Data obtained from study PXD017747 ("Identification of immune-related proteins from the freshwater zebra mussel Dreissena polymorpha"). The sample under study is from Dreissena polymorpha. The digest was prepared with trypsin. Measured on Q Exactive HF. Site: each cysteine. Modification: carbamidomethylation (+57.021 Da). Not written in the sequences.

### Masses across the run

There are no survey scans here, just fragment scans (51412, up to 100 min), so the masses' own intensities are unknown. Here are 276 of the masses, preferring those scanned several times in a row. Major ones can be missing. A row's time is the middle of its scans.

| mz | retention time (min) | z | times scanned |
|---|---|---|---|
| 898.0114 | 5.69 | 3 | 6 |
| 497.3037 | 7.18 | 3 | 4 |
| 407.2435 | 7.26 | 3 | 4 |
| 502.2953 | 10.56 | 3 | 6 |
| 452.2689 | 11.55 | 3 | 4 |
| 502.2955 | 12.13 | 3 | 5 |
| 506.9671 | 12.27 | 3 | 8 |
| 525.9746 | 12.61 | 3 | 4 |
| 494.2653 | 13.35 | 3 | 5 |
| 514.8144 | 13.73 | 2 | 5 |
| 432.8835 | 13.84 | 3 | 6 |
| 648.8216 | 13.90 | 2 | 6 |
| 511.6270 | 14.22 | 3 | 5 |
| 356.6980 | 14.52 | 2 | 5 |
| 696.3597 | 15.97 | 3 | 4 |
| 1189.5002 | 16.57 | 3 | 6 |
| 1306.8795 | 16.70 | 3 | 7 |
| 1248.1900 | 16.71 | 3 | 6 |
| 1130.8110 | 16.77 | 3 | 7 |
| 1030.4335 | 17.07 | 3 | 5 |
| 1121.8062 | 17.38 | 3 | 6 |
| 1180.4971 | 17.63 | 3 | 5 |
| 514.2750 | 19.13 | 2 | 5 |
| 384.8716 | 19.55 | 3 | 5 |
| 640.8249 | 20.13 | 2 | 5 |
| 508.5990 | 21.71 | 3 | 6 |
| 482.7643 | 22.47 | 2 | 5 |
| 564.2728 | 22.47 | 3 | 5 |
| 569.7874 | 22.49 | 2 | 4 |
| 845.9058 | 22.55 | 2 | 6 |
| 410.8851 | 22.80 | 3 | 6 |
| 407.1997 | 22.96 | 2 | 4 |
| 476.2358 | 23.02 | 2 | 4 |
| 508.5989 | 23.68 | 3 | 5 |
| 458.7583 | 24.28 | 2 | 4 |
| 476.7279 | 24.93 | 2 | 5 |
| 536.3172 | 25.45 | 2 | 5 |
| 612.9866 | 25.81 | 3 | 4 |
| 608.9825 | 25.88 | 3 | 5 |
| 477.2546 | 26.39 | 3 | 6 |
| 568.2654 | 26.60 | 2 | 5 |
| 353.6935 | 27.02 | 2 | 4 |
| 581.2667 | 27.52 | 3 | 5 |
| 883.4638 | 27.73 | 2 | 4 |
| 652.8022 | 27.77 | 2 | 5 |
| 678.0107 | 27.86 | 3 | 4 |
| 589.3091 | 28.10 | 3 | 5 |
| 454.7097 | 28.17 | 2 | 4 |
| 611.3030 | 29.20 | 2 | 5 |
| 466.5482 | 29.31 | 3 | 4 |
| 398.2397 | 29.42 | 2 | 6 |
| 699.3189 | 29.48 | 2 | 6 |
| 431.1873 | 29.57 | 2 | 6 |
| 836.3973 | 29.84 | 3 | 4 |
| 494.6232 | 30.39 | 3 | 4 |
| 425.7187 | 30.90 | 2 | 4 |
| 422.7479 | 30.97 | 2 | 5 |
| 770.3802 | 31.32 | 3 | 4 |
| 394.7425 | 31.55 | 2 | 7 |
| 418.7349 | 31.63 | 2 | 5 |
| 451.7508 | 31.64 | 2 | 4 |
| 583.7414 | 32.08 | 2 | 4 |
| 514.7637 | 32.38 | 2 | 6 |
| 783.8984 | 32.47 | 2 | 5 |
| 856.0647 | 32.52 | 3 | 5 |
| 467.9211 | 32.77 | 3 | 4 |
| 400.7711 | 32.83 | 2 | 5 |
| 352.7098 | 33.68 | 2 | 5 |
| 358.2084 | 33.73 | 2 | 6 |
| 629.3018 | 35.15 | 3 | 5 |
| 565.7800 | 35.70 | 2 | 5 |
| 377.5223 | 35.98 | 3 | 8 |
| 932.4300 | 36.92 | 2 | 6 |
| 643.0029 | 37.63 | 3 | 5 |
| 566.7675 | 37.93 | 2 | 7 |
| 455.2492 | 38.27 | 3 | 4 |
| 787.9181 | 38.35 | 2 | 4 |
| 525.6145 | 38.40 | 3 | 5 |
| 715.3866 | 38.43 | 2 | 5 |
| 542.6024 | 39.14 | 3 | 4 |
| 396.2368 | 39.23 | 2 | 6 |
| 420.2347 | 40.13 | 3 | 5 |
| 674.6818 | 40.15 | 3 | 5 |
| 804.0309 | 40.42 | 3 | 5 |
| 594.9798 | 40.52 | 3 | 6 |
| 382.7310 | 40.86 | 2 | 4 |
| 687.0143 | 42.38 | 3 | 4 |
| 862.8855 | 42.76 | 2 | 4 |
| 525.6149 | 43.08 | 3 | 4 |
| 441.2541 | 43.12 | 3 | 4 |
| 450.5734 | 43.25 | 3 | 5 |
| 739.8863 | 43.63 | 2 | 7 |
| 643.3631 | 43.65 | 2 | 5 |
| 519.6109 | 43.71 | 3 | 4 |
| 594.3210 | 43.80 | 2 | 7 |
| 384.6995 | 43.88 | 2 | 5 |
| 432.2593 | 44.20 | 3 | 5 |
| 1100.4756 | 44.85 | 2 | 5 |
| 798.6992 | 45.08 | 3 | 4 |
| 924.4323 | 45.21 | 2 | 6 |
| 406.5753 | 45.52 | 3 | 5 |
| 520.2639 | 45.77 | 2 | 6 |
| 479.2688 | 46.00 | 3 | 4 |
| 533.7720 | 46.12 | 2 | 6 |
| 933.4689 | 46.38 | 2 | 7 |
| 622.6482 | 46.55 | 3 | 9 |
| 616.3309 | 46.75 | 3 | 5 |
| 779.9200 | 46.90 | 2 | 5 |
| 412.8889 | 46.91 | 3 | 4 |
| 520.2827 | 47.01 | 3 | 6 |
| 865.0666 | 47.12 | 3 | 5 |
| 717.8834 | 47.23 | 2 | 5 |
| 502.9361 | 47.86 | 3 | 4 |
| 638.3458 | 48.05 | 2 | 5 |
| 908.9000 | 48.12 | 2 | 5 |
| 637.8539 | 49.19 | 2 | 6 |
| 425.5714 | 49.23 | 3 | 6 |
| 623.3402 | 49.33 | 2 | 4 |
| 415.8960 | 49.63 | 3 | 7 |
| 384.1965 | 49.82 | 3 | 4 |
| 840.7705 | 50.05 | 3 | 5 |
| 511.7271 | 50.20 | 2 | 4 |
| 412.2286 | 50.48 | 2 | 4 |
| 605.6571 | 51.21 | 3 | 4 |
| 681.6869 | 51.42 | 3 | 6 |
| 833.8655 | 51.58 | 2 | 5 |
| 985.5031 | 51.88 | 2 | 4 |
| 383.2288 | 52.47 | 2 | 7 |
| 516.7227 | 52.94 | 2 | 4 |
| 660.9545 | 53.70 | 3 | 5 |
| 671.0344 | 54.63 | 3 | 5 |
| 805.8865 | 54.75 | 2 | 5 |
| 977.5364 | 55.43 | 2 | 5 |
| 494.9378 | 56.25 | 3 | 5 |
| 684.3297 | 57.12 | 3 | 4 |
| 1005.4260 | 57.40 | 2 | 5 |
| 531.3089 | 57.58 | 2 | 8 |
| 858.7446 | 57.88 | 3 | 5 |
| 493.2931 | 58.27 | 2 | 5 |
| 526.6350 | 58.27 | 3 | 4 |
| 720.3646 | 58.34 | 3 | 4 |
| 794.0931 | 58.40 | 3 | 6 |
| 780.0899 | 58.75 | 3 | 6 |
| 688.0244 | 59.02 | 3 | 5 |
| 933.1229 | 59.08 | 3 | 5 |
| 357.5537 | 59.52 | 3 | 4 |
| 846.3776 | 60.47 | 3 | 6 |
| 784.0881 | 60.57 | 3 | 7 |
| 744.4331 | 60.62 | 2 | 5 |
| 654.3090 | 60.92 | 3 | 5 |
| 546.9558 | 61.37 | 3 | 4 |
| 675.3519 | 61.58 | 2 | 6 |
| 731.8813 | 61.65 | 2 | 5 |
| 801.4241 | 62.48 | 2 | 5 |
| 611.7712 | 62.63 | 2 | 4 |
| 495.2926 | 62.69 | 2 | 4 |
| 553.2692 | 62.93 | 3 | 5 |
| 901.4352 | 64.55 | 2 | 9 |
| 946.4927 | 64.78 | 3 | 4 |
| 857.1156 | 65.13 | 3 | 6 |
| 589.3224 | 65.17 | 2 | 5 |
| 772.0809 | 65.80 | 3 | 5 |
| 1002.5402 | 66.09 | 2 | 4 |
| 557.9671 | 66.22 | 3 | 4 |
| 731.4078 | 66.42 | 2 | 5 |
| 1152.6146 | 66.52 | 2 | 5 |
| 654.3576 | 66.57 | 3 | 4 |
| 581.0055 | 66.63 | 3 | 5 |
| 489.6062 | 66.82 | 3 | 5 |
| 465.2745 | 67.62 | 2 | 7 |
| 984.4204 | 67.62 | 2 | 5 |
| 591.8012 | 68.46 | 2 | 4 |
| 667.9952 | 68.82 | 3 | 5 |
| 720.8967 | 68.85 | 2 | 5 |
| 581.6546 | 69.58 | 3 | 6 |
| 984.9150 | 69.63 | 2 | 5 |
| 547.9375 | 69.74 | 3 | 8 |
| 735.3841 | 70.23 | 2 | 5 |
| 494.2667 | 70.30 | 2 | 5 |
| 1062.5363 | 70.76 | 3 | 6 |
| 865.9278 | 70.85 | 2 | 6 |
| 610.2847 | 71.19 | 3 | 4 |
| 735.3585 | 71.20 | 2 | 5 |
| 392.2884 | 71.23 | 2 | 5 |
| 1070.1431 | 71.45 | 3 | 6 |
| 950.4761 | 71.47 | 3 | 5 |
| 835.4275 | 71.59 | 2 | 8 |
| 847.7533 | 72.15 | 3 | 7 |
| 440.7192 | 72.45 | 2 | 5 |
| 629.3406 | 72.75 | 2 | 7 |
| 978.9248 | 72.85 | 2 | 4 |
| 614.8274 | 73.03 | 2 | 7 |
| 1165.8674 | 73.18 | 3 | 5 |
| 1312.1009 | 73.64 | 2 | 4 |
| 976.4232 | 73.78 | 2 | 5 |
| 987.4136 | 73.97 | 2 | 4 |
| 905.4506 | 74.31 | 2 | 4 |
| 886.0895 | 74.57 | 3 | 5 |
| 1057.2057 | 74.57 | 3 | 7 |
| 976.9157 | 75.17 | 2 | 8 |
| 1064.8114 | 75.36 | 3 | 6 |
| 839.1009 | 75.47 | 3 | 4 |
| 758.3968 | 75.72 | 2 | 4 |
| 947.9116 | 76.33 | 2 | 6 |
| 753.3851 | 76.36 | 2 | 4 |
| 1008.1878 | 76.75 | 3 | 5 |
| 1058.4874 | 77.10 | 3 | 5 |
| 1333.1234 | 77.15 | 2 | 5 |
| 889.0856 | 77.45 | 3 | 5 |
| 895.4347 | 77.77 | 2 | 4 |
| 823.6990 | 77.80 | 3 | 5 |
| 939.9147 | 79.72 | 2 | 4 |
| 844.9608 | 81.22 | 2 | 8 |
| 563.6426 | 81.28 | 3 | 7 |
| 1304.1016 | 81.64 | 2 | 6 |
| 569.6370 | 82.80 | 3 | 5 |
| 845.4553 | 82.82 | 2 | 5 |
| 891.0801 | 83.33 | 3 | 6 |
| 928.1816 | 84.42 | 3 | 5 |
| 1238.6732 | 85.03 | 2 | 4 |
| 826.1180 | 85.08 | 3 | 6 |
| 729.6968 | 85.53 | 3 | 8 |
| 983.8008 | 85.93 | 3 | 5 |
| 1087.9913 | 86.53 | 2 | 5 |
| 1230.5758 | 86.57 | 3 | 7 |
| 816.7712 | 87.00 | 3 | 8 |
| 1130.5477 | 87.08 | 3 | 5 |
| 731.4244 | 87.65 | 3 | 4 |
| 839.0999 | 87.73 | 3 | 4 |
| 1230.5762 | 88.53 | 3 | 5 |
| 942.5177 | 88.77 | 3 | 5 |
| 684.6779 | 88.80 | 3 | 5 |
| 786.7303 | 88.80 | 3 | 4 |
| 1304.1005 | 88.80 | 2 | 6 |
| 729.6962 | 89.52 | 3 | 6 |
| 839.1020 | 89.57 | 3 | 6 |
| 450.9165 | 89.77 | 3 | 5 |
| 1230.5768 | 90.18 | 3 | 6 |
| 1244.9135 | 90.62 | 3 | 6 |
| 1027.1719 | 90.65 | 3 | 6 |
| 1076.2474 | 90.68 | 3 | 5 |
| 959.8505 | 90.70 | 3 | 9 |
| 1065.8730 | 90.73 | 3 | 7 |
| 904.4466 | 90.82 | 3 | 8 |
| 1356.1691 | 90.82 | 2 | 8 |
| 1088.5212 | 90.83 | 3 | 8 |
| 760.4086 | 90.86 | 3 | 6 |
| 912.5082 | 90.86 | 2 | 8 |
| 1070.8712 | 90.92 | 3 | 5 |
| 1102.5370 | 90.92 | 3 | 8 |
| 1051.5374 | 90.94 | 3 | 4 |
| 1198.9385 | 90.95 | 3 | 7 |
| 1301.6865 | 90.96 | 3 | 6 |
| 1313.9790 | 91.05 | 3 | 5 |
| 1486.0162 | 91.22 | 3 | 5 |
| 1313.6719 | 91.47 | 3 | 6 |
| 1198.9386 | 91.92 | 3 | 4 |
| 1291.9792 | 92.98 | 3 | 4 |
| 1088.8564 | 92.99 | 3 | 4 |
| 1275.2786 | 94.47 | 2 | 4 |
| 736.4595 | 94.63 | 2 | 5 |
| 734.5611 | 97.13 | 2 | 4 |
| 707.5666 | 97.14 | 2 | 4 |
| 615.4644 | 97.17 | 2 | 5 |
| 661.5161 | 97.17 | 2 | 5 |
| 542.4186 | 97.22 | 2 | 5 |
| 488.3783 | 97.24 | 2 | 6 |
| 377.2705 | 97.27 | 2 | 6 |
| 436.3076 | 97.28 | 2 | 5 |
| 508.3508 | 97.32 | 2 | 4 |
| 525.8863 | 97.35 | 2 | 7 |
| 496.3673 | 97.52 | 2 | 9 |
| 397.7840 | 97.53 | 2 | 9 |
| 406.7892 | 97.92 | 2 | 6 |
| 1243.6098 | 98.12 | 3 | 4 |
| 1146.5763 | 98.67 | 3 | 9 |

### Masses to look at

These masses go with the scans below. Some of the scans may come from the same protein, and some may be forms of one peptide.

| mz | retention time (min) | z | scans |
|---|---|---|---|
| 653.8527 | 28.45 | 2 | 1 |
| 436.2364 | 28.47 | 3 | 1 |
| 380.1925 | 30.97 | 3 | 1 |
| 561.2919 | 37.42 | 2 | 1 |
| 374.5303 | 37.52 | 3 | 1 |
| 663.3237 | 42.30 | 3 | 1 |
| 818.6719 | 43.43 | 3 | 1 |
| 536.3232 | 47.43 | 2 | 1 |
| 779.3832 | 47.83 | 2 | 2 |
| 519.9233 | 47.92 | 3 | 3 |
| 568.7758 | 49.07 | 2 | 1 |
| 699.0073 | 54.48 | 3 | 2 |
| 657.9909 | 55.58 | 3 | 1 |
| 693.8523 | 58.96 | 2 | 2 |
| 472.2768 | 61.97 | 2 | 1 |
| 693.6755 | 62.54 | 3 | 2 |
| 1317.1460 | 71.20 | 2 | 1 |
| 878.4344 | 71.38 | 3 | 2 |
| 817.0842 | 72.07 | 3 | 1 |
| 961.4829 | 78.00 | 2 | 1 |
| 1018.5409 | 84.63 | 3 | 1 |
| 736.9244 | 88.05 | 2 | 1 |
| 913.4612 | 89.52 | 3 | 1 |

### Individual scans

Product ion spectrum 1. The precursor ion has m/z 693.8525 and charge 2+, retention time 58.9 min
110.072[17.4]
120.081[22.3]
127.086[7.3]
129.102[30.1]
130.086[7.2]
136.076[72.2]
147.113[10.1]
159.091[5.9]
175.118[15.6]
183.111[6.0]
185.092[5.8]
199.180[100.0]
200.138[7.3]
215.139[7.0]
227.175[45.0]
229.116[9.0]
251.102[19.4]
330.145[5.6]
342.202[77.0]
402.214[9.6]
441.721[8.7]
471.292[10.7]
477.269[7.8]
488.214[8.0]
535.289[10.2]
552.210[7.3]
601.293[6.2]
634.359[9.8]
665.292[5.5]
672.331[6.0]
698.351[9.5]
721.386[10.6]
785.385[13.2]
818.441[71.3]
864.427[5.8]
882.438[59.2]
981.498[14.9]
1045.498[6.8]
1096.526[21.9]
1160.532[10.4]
Peptide call: ILDYPSYGM(ox)LAK
Confidence in the match: firm
Runners-up: none in contention
Matched peaks: 199.180 a_2 | 342.202 b_3 | 136.076 Y immonium | 818.441 y_8-CH4SO | 882.438 y_8 | 227.175 b_2 | 129.102 y_1-H2O | 1096.526 y_10-CH4SO | 251.102 internal SY | 981.498 y_9-CH4SO | 785.385 y_7 | 471.292 y_5-CH4SO | 721.386 y_7-CH4SO | 1160.532 y_10 | 535.289 y_5 | 147.113 y_1 | 634.359 y_6-CH4SO | 698.351 y_6 | 229.116 internal LD | 441.721 y_8 2+ | 200.138 y_2-H2O | 552.210 internal PSYGM(ox) | 130.086 y_1-NH3 | 1045.498 y_9 | 864.427 y_8-H2O | 185.092 internal PS | 665.292 internal PSYGM(ox)L

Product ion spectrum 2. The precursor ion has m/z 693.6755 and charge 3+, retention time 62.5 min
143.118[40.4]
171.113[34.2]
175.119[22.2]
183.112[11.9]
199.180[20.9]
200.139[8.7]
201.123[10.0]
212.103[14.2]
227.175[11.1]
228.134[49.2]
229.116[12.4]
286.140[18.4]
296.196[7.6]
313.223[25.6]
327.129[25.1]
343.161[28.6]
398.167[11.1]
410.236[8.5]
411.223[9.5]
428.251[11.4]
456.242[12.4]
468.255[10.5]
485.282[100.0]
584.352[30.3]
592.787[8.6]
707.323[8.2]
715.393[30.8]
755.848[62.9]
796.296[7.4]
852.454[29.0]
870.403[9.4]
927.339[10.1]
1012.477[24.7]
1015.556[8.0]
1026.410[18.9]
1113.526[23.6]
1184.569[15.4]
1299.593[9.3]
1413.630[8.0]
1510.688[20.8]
Peptide call: LGGIDLPNDATCHMVPNVR
Confidence in the match: firm
Runners-up: none in contention
Matched peaks: 485.282 y_4 | 755.848 y_13 2+ | 228.134 b_3 | 143.118 a_2 | 171.113 b_2 | 715.393 y_6 | 584.352 y_5 | 852.454 y_7 | 343.161 internal GGID | 327.129 internal PND | 1012.477 y_8 | 1113.526 y_9 | 175.119 y_1 | 1510.688 y_13 | 286.140 internal GID | 1184.569 y_10 | 212.103 internal PN | 229.116 internal ID | 456.242 b_5 | 428.251 a_5 | 398.167 internal PNDA | 468.255 y_4-NH3 | 201.123 internal ID-CO | 1299.593 y_11 | 200.139 a_3 | 592.787 y_10 2+ | 707.323 y_12 2+ | 1413.630 y_12

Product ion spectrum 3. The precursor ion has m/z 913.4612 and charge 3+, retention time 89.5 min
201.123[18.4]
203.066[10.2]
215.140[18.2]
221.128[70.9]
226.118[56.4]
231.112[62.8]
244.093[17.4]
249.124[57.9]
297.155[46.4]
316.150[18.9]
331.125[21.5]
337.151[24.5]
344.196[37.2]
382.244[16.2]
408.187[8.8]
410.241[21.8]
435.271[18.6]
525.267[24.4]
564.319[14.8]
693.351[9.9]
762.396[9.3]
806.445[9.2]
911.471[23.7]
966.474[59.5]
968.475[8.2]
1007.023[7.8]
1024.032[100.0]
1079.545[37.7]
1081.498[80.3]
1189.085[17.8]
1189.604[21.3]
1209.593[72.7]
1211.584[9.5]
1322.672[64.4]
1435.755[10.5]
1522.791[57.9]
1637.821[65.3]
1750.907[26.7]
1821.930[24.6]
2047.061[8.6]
Peptide call: FTISDQPQAIDSLLKDCIEEFLR
Confidence in the match: firm
Runners-up: none in contention
Matched peaks: 1024.032 y_17 2+ | 1081.498 y_8 | 1209.593 y_9 | 221.128 a_2 | 1637.821 y_13 | 1322.672 y_10 | 231.112 b_2-H2O | 966.474 y_7 | 1522.791 y_12 | 249.124 b_2 | 226.118 internal QP | 297.155 internal PQA | 1079.545 y_18-NH3 2+ | 344.196 b_3-H2O | 1750.907 y_14 | 1821.930 y_15 | 525.267 internal PQAID | 911.471 y_15 2+ | 410.241 internal PQAI | 331.125 internal SDQ | 316.150 internal ISD | 435.271 y_3 | 201.123 internal IS | 215.140 internal TI | 1189.085 y_20 2+ | 244.093 internal DQ | 564.319 y_4 | 1435.755 y_11 | 203.066 internal SD | 693.351 y_5 | 806.445 y_6 | 2047.061 y_17

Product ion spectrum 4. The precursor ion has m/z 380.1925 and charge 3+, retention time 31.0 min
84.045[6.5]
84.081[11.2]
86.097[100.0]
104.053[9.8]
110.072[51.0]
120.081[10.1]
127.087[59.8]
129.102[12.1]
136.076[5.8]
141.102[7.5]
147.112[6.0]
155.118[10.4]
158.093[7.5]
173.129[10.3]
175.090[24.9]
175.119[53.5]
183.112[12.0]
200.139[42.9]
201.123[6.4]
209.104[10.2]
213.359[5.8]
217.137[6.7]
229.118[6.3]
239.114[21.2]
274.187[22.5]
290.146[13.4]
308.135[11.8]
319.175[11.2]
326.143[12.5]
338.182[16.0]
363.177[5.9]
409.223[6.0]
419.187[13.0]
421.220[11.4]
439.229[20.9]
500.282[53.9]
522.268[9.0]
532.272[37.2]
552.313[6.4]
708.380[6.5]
Peptide call: THSLLM(ox)TYR with an M+1 precursor
Confidence in the match: good
Runners-up: none in contention
Matched peaks: 86.097 L/I immonium | 175.119 y_1 | 110.072 H immonium | 239.114 b_2 | 439.229 b_4 | 338.182 y_2 | 326.143 b_3 | 183.112 internal SL-H2O | 308.135 b_3-H2O | 421.220 b_4-H2O | 173.129 internal SL-CO | 104.053 M immonium | 522.268 y_4-CH4SO | 158.093 y_1-NH3 | 552.313 b_5 | 201.123 internal SL | 136.076 Y immonium

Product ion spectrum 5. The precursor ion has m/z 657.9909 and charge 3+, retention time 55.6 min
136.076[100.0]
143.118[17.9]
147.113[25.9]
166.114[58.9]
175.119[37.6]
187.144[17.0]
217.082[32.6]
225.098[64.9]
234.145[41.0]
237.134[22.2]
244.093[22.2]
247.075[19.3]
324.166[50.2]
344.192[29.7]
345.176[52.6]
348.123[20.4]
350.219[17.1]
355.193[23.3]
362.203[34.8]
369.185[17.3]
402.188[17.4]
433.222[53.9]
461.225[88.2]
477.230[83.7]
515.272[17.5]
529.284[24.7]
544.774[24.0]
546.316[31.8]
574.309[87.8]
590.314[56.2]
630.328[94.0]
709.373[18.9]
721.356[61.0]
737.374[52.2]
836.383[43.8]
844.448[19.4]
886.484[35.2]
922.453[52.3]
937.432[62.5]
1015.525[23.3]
Peptide call: SHVHLYQGLTDMIDQSK
Confidence in the match: firm
Runners-up: none in contention
Matched peaks: 136.076 Y immonium | 461.225 b_4 | 574.309 b_5 | 477.230 y_4 | 225.098 b_2 | 937.432 y_8 | 721.356 y_6 | 590.314 y_5 | 433.222 b_7 2+ | 345.176 y_3-NH3 | 922.453 b_8 | 737.374 b_6 | 324.166 b_3 | 836.383 y_7 | 234.145 y_2 | 362.203 y_3 | 217.082 internal TD | 546.316 a_5 | 344.192 y_3-H2O | 147.113 y_1 | 237.134 internal HV | 244.093 internal DQ | 348.123 internal TDM | 247.075 internal DM | 709.373 a_6 | 350.219 internal VHL

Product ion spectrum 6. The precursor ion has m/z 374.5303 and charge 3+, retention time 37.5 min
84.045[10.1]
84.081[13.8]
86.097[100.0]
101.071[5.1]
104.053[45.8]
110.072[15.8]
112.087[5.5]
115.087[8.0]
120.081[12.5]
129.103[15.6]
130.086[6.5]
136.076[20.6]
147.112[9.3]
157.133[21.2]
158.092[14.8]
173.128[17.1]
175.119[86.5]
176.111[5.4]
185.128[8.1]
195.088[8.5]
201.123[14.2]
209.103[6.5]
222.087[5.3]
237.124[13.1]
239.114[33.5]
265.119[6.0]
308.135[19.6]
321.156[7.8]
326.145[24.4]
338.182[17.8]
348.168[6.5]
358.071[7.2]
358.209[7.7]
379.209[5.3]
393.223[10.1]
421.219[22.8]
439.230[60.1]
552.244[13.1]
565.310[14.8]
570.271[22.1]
Peptide call: THSLLMTYR
Confidence in the match: firm
Runners-up: none in contention
Matched peaks: 86.097 L/I immonium | 175.119 y_1 | 439.230 b_4 | 104.053 M immonium | 239.114 b_2 | 326.145 b_3 | 421.219 b_4-H2O | 570.271 y_4 | 136.076 Y immonium | 308.135 b_3-H2O | 338.182 y_2 | 173.128 internal SL-CO | 110.072 H immonium | 158.092 y_1-NH3 | 201.123 internal SL | 237.124 internal TY-CO | 321.156 y_2-NH3 | 265.119 internal TY | 112.087 R-NH3 immonium

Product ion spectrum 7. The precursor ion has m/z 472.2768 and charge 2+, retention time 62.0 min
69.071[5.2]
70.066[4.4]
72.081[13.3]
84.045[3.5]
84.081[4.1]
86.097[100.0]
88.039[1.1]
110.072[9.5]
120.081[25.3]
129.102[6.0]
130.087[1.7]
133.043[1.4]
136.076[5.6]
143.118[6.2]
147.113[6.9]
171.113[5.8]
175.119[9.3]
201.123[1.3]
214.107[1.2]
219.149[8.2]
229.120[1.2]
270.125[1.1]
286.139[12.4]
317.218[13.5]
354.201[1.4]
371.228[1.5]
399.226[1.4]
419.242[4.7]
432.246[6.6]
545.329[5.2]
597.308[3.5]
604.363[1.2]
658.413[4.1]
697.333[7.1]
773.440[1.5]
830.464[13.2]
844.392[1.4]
Peptide call: IGDLIDGLK
Confidence in the match: firm
Runners-up: none in contention
Matched peaks: 86.097 L/I immonium | 317.218 y_3 | 830.464 y_8 | 286.139 b_3 | 147.113 y_1 | 432.246 y_4 | 143.118 a_2 | 129.102 y_1-H2O | 171.113 b_2 | 545.329 y_5 | 658.413 y_6 | 84.081 K-NH3 immonium | 130.087 y_1-NH3 | 773.440 y_7 | 371.228 a_4 | 399.226 b_4 | 201.123 internal DL-CO | 229.120 internal DL | 88.039 D immonium

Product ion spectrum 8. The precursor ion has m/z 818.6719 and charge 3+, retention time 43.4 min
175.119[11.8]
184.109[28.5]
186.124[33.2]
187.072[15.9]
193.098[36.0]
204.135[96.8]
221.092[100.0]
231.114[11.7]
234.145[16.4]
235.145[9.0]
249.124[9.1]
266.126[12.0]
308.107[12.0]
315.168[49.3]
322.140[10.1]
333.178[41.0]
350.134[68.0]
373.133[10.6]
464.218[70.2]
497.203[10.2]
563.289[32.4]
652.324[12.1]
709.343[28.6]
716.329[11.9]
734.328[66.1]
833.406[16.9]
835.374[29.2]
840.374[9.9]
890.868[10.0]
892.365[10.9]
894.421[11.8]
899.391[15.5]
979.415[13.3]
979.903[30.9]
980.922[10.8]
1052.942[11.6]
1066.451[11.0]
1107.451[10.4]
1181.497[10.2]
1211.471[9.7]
Peptide call: YGEFCQCSRAEGDTTEVMEGK
Confidence in the match: firm
Runners-up: none in contention
Matched peaks: 221.092 b_2 | 204.135 y_2 | 464.218 y_4 | 350.134 b_3 | 315.168 y_3-H2O | 333.178 y_3 | 193.098 a_2 | 186.124 y_2-H2O | 563.289 y_5 | 187.072 internal GE | 899.391 y_16 2+ | 979.415 y_17 2+ | 308.107 internal FC | 894.421 y_8 | 231.114 internal VM | 1052.942 y_18 2+ | 373.133 internal AEGD | 497.203 b_4 | 322.140 a_3 | 890.868 y_16-NH3 2+

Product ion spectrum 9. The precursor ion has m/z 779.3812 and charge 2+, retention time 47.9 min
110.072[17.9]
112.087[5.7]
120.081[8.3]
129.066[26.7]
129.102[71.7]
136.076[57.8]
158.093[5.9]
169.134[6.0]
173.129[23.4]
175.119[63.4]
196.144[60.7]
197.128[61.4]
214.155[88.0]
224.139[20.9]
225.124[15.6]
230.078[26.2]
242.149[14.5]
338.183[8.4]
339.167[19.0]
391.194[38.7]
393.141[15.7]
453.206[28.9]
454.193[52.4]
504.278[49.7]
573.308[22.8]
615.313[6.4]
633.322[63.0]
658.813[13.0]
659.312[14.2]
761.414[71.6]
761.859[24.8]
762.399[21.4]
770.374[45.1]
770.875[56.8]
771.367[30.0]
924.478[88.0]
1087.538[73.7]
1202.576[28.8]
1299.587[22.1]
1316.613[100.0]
Peptide call: QINDYYKELSER
Confidence in the match: firm
Runners-up: none in contention
Matched peaks: 1316.613 y_10 | 214.155 a_2 | 924.478 y_7 | 1087.538 y_8 | 761.414 y_6 | 175.119 y_1 | 633.322 y_5 | 136.076 Y immonium | 770.875 p-NH3 2+ | 454.193 b_4-NH3 | 504.278 y_4 | 770.374 p-H2O 2+ | 391.194 y_3 | 453.206 b_4-H2O | 1202.576 y_9 | 230.078 internal ND | 1299.587 y_10-NH3 | 224.139 b_2-H2O | 339.167 b_3-NH3 | 393.141 internal NDY | 225.124 b_2-NH3 | 242.149 b_2 | 659.312 y_10 2+ isotope | 658.813 y_10 2+ | 338.183 b_3-H2O | 615.313 y_5-H2O | 158.093 y_1-NH3 | 112.087 R-NH3 immonium

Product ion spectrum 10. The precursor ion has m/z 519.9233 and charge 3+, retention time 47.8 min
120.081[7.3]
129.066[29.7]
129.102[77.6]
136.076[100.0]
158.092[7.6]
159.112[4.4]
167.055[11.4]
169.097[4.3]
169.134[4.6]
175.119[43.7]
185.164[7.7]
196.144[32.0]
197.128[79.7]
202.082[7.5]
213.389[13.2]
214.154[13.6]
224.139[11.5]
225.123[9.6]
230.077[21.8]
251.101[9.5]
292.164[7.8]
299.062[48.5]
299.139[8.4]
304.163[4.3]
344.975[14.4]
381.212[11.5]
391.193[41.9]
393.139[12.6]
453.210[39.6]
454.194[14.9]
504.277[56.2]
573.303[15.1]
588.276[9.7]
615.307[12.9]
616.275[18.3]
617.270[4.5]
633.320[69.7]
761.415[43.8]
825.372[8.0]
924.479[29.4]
Same neutral mass as scan 9, in a different charge state and at about the same time. The peaks in common include that scan's y_1, y_3, y_4, y_5, y_6 and y_7.
Peptide call: QINDYYKELSER
Confidence in the match: firm
Runners-up: none in contention
Matched peaks: 136.076 Y immonium | 633.320 y_5 | 504.277 y_4 | 761.415 y_6 | 175.119 y_1 | 391.193 y_3 | 453.210 b_4-H2O | 924.479 y_7 | 230.077 internal ND | 616.275 b_5-H2O | 454.194 b_4-NH3 | 214.154 a_2 | 615.307 y_5-H2O | 393.139 internal NDY | 381.212 y_6 2+ | 224.139 b_2-H2O | 225.123 b_2-NH3 | 292.164 internal YK | 158.092 y_1-NH3 | 202.082 internal ND-CO | 304.163 y_2

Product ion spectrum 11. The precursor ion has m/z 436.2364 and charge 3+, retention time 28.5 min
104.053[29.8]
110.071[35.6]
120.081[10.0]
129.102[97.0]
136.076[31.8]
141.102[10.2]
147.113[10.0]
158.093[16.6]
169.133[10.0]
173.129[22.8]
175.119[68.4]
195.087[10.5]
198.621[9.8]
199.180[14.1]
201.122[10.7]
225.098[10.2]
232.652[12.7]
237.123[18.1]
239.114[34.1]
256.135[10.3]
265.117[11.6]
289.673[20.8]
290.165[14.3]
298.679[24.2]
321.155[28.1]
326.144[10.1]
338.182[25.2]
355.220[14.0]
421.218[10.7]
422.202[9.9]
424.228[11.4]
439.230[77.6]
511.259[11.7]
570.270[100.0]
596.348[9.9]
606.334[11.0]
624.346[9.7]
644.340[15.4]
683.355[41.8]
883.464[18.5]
Against scan 6, this peptide measures about 185.12 Da heavier. The peaks in common include scan 6's y_1, y_2 and y_4. Shifted by that mass: that scan's b_2 to 424.228 (b_4 here), b_3 to 511.259 (b_5 here), b_4 to 624.346 (b_6 here).
Peptide call: GKTHSLLMTYR
Confidence in the match: firm
Runners-up: none in contention
Matched peaks: 570.270 y_4 | 439.230 y_3 | 175.119 y_1 | 683.355 y_5 | 110.071 H immonium | 239.114 internal TH | 136.076 Y immonium | 104.053 M immonium | 321.155 y_2-NH3 | 338.182 y_2 | 173.129 internal SL-CO | 883.464 y_7 | 237.123 internal TY-CO | 158.093 y_1-NH3 | 511.259 b_5 | 265.117 internal TY | 424.228 b_4 | 606.334 b_6-H2O | 421.218 y_3-H2O | 201.122 internal SL | 256.135 b_5 2+ | 225.098 internal HS | 326.144 internal THS | 422.202 y_3-NH3 | 596.348 a_6 | 624.346 b_6

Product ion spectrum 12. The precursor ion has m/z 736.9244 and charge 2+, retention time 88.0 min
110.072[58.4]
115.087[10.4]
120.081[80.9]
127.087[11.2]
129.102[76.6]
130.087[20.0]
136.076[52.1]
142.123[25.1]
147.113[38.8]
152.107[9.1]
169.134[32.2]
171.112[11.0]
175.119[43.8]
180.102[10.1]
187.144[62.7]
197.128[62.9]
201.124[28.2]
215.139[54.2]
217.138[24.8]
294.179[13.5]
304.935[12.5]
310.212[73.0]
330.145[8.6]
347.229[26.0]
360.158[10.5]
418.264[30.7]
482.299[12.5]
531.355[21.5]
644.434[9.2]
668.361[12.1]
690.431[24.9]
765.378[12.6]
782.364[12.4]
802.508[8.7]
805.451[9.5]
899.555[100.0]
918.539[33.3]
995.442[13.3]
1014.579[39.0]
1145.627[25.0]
Peptide call: LTLMDPASLLASLK
Confidence in the match: firm
Runners-up: none in contention
Matched peaks: 899.555 y_9 | 129.102 y_1-H2O | 310.212 b_3-H2O | 197.128 b_2-H2O | 187.144 a_2 | 215.139 b_2 | 1014.579 y_10 | 147.113 y_1 | 418.264 y_4 | 201.124 internal SL | 347.229 y_3 | 1145.627 y_11 | 531.355 y_5 | 130.087 y_1-NH3 | 482.299 internal PASLL | 360.158 internal LMD | 644.434 y_6 | 802.508 y_8

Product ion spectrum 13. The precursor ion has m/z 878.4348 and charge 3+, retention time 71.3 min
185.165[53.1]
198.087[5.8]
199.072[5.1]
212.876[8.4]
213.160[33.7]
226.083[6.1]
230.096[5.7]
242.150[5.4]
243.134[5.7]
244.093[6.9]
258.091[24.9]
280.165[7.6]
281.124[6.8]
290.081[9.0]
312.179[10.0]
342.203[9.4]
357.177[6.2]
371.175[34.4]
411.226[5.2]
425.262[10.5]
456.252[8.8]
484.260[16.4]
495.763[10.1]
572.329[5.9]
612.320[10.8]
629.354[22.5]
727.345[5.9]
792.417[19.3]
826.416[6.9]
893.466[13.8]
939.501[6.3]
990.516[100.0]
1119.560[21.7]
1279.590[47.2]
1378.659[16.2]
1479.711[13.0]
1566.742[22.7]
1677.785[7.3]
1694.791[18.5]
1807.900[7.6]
Peptide call: VLENPCLIQSTVCEPTYGFIHR
Confidence in the match: firm
Runners-up: none in contention
Matched peaks: 990.516 y_8 | 185.165 a_2 | 1279.590 y_10 | 371.175 internal PCL | 213.160 b_2 | 258.091 internal PC | 1566.742 y_13 | 629.354 y_5 | 1119.560 y_9 | 792.417 y_6 | 1694.791 y_14 | 484.260 internal PCLI | 1378.659 y_11 | 893.466 y_7 | 1479.711 y_12 | 612.320 y_5-NH3 | 425.262 y_3 | 495.763 y_8 2+ | 312.179 y_2 | 342.203 b_3 | 290.081 internal CE | 456.252 b_4 | 1807.900 y_15 | 1677.785 y_14-NH3 | 826.416 b_7 | 244.093 internal EN | 939.501 b_8 | 357.177 internal LEN | 226.083 internal EN-H2O | 572.329 y_4 | 230.096 internal PC-CO | 243.134 internal LE | 242.150 internal IQ

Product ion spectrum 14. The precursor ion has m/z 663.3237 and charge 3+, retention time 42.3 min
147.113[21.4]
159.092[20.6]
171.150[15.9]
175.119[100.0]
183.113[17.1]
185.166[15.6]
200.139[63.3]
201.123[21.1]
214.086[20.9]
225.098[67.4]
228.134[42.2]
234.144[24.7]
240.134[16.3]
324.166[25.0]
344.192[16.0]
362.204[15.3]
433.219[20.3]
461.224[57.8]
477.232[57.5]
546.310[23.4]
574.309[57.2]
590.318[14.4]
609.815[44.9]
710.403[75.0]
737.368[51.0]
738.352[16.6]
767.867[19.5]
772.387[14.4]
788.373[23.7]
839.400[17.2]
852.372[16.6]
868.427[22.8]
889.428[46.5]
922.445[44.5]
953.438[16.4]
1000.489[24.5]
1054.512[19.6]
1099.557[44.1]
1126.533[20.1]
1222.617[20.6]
Against scan 5, this peptide measures about 16.00 Da heavier. Shared peaks include scan 5's b_6, b_7 2+, b_8, y_1, y_2, y_3, y_4 and y_5. Shifted by that mass: that scan's y_7 to 852.372.
Peptide call: SHVHLYQGLTDM(ox)IDQSK
Confidence in the match: firm
Runners-up: none in contention
Matched peaks: 225.098 b_2 | 461.224 b_4 | 477.232 y_4 | 574.309 b_5 | 737.368 b_6 | 889.428 y_8-CH4SO | 922.445 b_8 | 324.166 b_3 | 234.144 y_2 | 788.373 y_7-CH4SO | 546.310 a_5 | 147.113 y_1 | 433.219 b_7 2+ | 852.372 y_7 | 344.192 y_3-H2O | 362.204 y_3 | 590.318 y_5

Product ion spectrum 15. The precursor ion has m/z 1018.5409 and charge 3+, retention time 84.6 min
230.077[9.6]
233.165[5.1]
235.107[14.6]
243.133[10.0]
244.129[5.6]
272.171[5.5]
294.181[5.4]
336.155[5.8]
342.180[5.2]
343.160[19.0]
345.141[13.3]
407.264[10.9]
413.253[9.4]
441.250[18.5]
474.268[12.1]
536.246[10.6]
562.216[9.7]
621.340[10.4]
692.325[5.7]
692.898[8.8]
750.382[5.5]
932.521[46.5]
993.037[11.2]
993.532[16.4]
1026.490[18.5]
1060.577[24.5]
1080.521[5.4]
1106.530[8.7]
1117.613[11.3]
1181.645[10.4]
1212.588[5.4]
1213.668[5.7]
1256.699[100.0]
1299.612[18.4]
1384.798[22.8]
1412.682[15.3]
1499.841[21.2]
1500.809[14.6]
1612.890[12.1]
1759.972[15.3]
Peptide call: SFTENIEIGFGVFIDKPVQPFTITTPR
Confidence in the match: firm
Runners-up: none in contention
Matched peaks: 1256.699 y_11 | 932.521 y_8 | 1060.577 y_9 | 1384.798 y_12 | 1499.841 y_13 | 1759.972 y_15 | 235.107 b_2 | 345.141 internal TEN | 1612.890 y_14 | 474.268 y_4 | 1181.645 y_21 2+ | 243.133 internal IE | 562.216 b_5-NH3 | 692.898 y_12 2+ | 336.155 b_3 | 692.325 b_6 | 244.129 internal DK | 272.171 y_2 | 294.181 y_5 2+

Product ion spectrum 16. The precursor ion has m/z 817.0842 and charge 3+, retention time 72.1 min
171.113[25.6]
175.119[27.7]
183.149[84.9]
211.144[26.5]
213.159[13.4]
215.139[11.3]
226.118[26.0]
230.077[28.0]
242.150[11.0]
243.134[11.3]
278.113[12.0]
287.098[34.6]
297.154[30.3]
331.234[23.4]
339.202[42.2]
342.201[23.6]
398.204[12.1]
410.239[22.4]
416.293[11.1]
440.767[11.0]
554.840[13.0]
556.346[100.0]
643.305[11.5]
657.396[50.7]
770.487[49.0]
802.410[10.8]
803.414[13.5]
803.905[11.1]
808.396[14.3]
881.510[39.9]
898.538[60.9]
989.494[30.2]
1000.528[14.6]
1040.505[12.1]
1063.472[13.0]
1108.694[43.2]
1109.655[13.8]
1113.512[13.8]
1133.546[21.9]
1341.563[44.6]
Peptide call: NDGLKDGSFEYDPIQLTPQAIK
Confidence in the match: good
Runners-up: none in contention
Matched peaks: 556.346 y_5 | 183.149 internal PI-CO | 898.538 y_8 | 657.396 y_6 | 1341.563 b_12 | 339.202 internal PIQ | 881.510 y_8-NH3 | 287.098 b_3 | 297.154 internal PQA | 230.077 b_2 | 211.144 internal PI | 226.118 internal PQ | 171.113 internal GL | 331.234 y_3 | 410.239 internal PQAI | 554.840 y_10 2+ | 1063.472 b_10 | 398.204 internal TPQA | 643.305 b_6 | 215.139 internal LT | 242.150 internal IQ | 440.767 y_8-H2O 2+

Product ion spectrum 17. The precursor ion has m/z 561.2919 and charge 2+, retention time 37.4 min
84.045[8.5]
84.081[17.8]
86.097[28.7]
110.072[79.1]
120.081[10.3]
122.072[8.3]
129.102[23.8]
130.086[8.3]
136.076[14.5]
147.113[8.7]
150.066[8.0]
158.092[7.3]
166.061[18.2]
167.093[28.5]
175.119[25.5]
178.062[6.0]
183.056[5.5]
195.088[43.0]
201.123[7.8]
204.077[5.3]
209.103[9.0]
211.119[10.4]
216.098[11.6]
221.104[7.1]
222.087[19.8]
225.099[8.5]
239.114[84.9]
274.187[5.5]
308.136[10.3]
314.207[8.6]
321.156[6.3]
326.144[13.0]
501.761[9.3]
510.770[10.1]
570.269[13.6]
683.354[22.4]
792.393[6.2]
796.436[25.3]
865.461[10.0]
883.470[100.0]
The same neutral mass as scan 6, at another charge and at about the same time. Shared peaks include that scan's b_2, b_3, y_1 and y_4.
Peptide call: THSLLMTYR
Confidence in the match: firm
Runners-up: none in contention
Matched peaks: 883.470 y_7 | 239.114 b_2 | 110.072 H immonium | 86.097 L/I immonium | 175.119 y_1 | 796.436 y_6 | 683.354 b_6 | 136.076 Y immonium | 570.269 y_4 | 326.144 b_3 | 211.119 a_2 | 308.136 b_3-H2O | 510.770 y_8 2+ | 865.461 y_7-H2O | 501.761 y_8-H2O 2+ | 314.207 internal SLL | 225.099 internal HS | 201.123 internal SL | 158.092 y_1-NH3 | 221.104 b_2-H2O | 321.156 y_2-NH3

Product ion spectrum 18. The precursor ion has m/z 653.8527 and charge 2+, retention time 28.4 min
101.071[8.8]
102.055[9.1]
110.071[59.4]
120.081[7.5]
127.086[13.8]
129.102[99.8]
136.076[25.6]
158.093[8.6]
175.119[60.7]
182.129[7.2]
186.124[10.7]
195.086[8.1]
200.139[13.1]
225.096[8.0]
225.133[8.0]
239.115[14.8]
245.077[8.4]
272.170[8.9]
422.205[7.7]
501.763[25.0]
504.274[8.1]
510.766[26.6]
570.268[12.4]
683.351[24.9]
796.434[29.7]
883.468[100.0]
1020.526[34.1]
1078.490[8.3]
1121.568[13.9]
Same neutral mass as scan 11, in a different charge state and at about the same time. Recurring here: scan 11's y_1, y_4, y_5 and y_7.
Peptide call: GKTHSLLMTYR
Confidence in the match: firm
Runners-up: none in contention
Matched peaks: 883.468 y_7 | 175.119 y_1 | 110.071 H immonium | 1020.526 y_8 | 796.434 y_6 | 510.766 y_8 2+ | 136.076 Y immonium | 501.763 y_8-H2O 2+ | 683.351 y_5 | 239.115 internal TH | 1121.568 y_9 | 570.268 y_4 | 186.124 b_2 | 158.093 y_1-NH3 | 225.096 internal HS | 422.205 y_3-NH3

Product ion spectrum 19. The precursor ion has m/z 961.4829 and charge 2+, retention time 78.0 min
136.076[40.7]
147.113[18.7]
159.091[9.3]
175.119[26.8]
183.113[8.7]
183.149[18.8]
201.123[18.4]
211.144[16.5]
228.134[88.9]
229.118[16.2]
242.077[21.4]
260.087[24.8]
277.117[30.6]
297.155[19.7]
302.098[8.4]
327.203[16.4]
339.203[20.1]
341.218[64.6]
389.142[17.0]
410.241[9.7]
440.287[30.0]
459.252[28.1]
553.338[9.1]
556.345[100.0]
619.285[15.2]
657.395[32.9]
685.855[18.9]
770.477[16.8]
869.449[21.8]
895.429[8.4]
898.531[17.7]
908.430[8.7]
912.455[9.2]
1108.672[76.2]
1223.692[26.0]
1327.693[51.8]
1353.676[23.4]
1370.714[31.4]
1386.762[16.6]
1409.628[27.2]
Compared with scan 16, the neutral mass is about 527.28 Da lighter. Recurring here: scan 16's y_5, y_6 and y_8.
Peptide call: DGSFEYDPIQLTPQAIK
Confidence in the match: firm
Runners-up: none in contention
Matched peaks: 556.345 y_5 | 1108.672 y_10 | 136.076 Y immonium | 657.395 y_6 | 1223.692 y_11 | 260.087 b_3 | 242.077 b_3-H2O | 339.203 internal PIQ | 297.155 internal PQA | 147.113 y_1 | 898.531 y_8 | 389.142 b_4-H2O | 770.477 y_7 | 1386.762 y_12 | 410.241 internal PQAI | 553.338 internal PIQLT

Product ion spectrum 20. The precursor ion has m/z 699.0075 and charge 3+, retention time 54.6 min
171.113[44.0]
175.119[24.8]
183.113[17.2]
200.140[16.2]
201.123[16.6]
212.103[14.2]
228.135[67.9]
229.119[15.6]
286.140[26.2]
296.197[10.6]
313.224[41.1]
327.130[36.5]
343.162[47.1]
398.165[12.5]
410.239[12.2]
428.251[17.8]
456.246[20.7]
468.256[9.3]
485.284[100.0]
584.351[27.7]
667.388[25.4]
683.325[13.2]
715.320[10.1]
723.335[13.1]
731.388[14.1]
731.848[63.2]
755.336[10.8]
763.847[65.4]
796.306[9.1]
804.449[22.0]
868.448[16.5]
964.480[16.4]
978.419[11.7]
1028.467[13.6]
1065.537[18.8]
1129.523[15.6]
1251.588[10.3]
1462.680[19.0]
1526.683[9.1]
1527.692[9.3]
Relative to scan 2, the neutral mass is about 16.00 Da heavier. The peaks in common include that scan's b_2, b_3, b_5, y_1, y_4 and y_5. Shifted by that mass, divided by the ion's charge: scan 2's y_6 to 731.388, y_7 to 868.448, y_9 to 1129.523, y_12 2+ to 715.320, y_13 to 1526.683.
Peptide call: LGGIDLPNDATCHM(ox)VPNVR
Confidence in the match: firm
Runners-up: none in contention
Matched peaks: 485.284 y_4 | 228.135 b_3 | 763.847 y_13 2+ | 731.848 y_13-CH4SO 2+ | 343.162 internal GGID | 171.113 b_2 | 327.130 internal PND | 584.351 y_5 | 286.140 internal GID | 667.388 y_6-CH4SO | 175.119 y_1 | 804.449 y_7-CH4SO | 456.246 b_5 | 1462.680 y_13-CH4SO | 428.251 a_5 | 201.123 internal ID-CO | 868.448 y_7 | 964.480 y_8-CH4SO | 200.140 a_3 | 229.119 internal ID | 1129.523 y_9 | 212.103 internal PN | 731.388 y_6 | 683.325 y_12-CH4SO 2+ | 398.165 internal PNDA | 410.239 internal VPNV | 755.336 y_13-NH3 2+ | 1251.588 y_11-CH4SO | 715.320 y_12 2+ | 468.256 y_4-NH3 | 1527.692 y_13 isotope | 1526.683 y_13

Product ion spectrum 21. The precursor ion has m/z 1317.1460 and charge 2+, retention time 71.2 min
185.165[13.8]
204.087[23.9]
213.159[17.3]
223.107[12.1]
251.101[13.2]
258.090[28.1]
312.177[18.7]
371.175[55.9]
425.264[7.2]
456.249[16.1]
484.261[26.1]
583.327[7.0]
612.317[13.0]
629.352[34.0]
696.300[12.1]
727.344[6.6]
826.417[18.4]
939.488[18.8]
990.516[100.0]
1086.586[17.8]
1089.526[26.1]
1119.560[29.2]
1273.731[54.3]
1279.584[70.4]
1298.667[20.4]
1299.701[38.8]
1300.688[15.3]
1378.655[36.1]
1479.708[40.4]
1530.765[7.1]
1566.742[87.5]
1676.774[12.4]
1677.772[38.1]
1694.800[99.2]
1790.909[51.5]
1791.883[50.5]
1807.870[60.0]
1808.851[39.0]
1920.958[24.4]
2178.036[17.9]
Same neutral mass as scan 13, at another charge and at about the same time. Recurring here: scan 13's y_8, y_9, y_10, y_11, y_12, y_13, y_14 and y_15.
Peptide call: VLENPCLIQSTVCEPTYGFIHR
Confidence in the match: firm
Runners-up: none in contention
Matched peaks: 990.516 y_8 | 1694.800 y_14 | 1566.742 y_13 | 1279.584 y_10 | 1807.870 y_15 | 371.175 internal PCL | 1479.708 y_12 | 1677.772 y_14-NH3 | 1378.655 y_11 | 629.352 y_5 | 1119.560 y_9 | 258.090 internal PC | 1089.526 y_18 2+ | 484.261 internal PCLI | 1920.958 y_16 | 939.488 b_8 | 312.177 y_2 | 826.417 b_7 | 2178.036 y_18 | 213.159 b_2 | 456.249 b_4 | 185.165 a_2 | 612.317 y_5-NH3 | 1676.774 y_14-H2O | 696.300 b_6-NH3 | 425.264 y_3

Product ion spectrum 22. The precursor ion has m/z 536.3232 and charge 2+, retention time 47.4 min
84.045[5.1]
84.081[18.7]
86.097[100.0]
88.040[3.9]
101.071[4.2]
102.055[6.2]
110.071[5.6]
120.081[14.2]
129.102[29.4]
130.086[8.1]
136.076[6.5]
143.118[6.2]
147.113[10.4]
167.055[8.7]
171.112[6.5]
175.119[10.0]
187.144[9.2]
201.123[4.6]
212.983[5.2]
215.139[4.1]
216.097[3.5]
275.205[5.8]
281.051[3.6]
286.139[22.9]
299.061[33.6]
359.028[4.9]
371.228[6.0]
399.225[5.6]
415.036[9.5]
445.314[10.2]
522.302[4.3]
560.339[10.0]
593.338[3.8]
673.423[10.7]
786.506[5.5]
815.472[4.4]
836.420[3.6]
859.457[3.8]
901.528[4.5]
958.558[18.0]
Relative to scan 7, the neutral mass is about 128.09 Da heavier. Recurring here: scan 7's b_2, b_3, b_4 and y_1. Shifted by that mass: that scan's y_3 to 445.314 (y_4 here), y_4 to 560.339 (y_5 here), y_5 to 673.423 (y_6 here), y_6 to 786.506 (y_7 here), y_7 to 901.528 (y_8 here).
Peptide call: IGDLIDGLKK
Confidence in the match: firm
Runners-up: none in contention
Matched peaks: 86.097 L/I immonium | 129.102 y_1-H2O | 286.139 b_3 | 84.081 K-NH3 immonium | 958.558 y_9 | 673.423 y_6 | 147.113 y_1 | 445.314 y_4 | 560.339 y_5 | 130.086 y_1-NH3 | 171.112 b_2 | 143.118 a_2 | 371.228 a_4 | 275.205 y_2 | 399.225 b_4 | 786.506 y_7 | 901.528 y_8 | 88.040 D immonium

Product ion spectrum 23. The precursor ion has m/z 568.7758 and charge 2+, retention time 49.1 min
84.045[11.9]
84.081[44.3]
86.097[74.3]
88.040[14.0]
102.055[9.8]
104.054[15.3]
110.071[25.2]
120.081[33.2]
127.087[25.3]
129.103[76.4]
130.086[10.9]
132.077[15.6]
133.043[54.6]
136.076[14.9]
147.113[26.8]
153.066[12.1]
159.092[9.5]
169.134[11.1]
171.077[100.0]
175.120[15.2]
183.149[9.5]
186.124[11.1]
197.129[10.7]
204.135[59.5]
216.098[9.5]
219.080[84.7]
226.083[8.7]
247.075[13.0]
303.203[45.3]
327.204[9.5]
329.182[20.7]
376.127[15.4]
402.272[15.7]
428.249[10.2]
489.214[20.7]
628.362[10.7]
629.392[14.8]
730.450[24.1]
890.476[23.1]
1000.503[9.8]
Peptide call: DMCTNLVVGK
Confidence in the match: firm
Runners-up: none in contention
Matched peaks: 219.080 a_2 | 129.103 y_1-H2O | 86.097 L/I immonium | 204.135 y_2 | 133.043 C(cam) immonium | 303.203 y_3 | 84.081 K-NH3 immonium | 147.113 y_1 | 730.450 y_7 | 890.476 y_8 | 489.214 internal CTNL | 329.182 internal TNL | 402.272 y_4 | 376.127 internal CTN | 104.054 M immonium | 88.040 a_1 | 247.075 b_2 | 186.124 y_2-H2O | 130.086 y_1-NH3 | 428.249 internal TNLV | 216.098 internal TN | 327.204 internal NLV

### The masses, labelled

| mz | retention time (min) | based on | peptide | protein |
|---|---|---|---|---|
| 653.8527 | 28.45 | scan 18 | GKTHSLLMTYR | Integrin beta (A0A9D4C1R3) |
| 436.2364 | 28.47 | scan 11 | GKTHSLLMTYR | Integrin beta (A0A9D4C1R3) |
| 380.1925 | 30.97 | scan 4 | THSLLM(ox)TYR with an M+1 precursor | Integrin beta (A0A9D4C1R3) |
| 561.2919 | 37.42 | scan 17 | THSLLMTYR | Integrin beta (A0A9D4C1R3) |
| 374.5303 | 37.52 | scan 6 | THSLLMTYR | Integrin beta (A0A9D4C1R3) |
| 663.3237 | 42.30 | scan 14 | SHVHLYQGLTDM(ox)IDQSK | Integrin beta (A0A9D4C1R3) |
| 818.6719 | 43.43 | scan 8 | YGEFCQCSRAEGDTTEVMEGK | Integrin beta (A0A9D4C1R3) |
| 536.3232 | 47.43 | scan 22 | IGDLIDGLKK | Integrin beta (A0A9D4C1R3) |
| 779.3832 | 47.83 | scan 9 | QINDYYKELSER | Integrin beta (A0A9D4C1R3) |
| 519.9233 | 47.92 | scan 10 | QINDYYKELSER | Integrin beta (A0A9D4C1R3) |
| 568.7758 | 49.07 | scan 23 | DMCTNLVVGK | Integrin beta (A0A9D4C1R3) |
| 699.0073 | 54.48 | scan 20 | LGGIDLPNDATCHM(ox)VPNVR | Integrin beta (A0A9D4C1R3) |
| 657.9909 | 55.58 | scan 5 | SHVHLYQGLTDMIDQSK | Integrin beta (A0A9D4C1R3) |
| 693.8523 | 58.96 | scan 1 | ILDYPSYGM(ox)LAK | Integrin beta (A0A9D4C1R3) |
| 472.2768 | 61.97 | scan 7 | IGDLIDGLK | Integrin beta (A0A9D4C1R3) |
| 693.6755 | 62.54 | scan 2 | LGGIDLPNDATCHMVPNVR | Integrin beta (A0A9D4C1R3) |
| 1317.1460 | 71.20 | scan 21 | VLENPCLIQSTVCEPTYGFIHR | Integrin beta (A0A9D4C1R3) |
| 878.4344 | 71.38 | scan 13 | VLENPCLIQSTVCEPTYGFIHR | Integrin beta (A0A9D4C1R3) |
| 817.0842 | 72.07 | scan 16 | NDGLKDGSFEYDPIQLTPQAIK | Integrin beta (A0A9D4C1R3) |
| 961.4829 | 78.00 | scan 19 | DGSFEYDPIQLTPQAIK | Integrin beta (A0A9D4C1R3) |
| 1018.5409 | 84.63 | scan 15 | SFTENIEIGFGVFIDKPVQPFTITTPR | Integrin beta (A0A9D4C1R3) |
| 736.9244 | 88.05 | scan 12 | LTLMDPASLLASLK | TATA-binding protein interacting (TIP20) domain-containing protein (A0A9D4SBN0) |
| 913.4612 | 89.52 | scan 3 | FTISDQPQAIDSLLKDCIEEFLR | TATA-binding protein interacting (TIP20) domain-containing protein (A0A9D4SBN0) |

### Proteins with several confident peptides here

- Scans 1, 2, 4, 5, 6, 7, 8, 9, 10, 11, 13, 14, 15, 16, 17, 18, 19, 20, 21, 22 and 23: 14 peptides of Integrin beta (DPMN_058430, A0A9D4C1R3). These scans cover residues 80-101, 107-117, 147-205, 274-292, 308-319, 335-351, 366-377, 414-423 and 497-517 of its 519 residues.
- Scans 3 and 12: 2 peptides of TATA-binding protein interacting (TIP20) domain-containing protein (DPMN_021261, A0A9D4SBN0). These scans cover residues 241-254 and 274-296 of its 515 residues.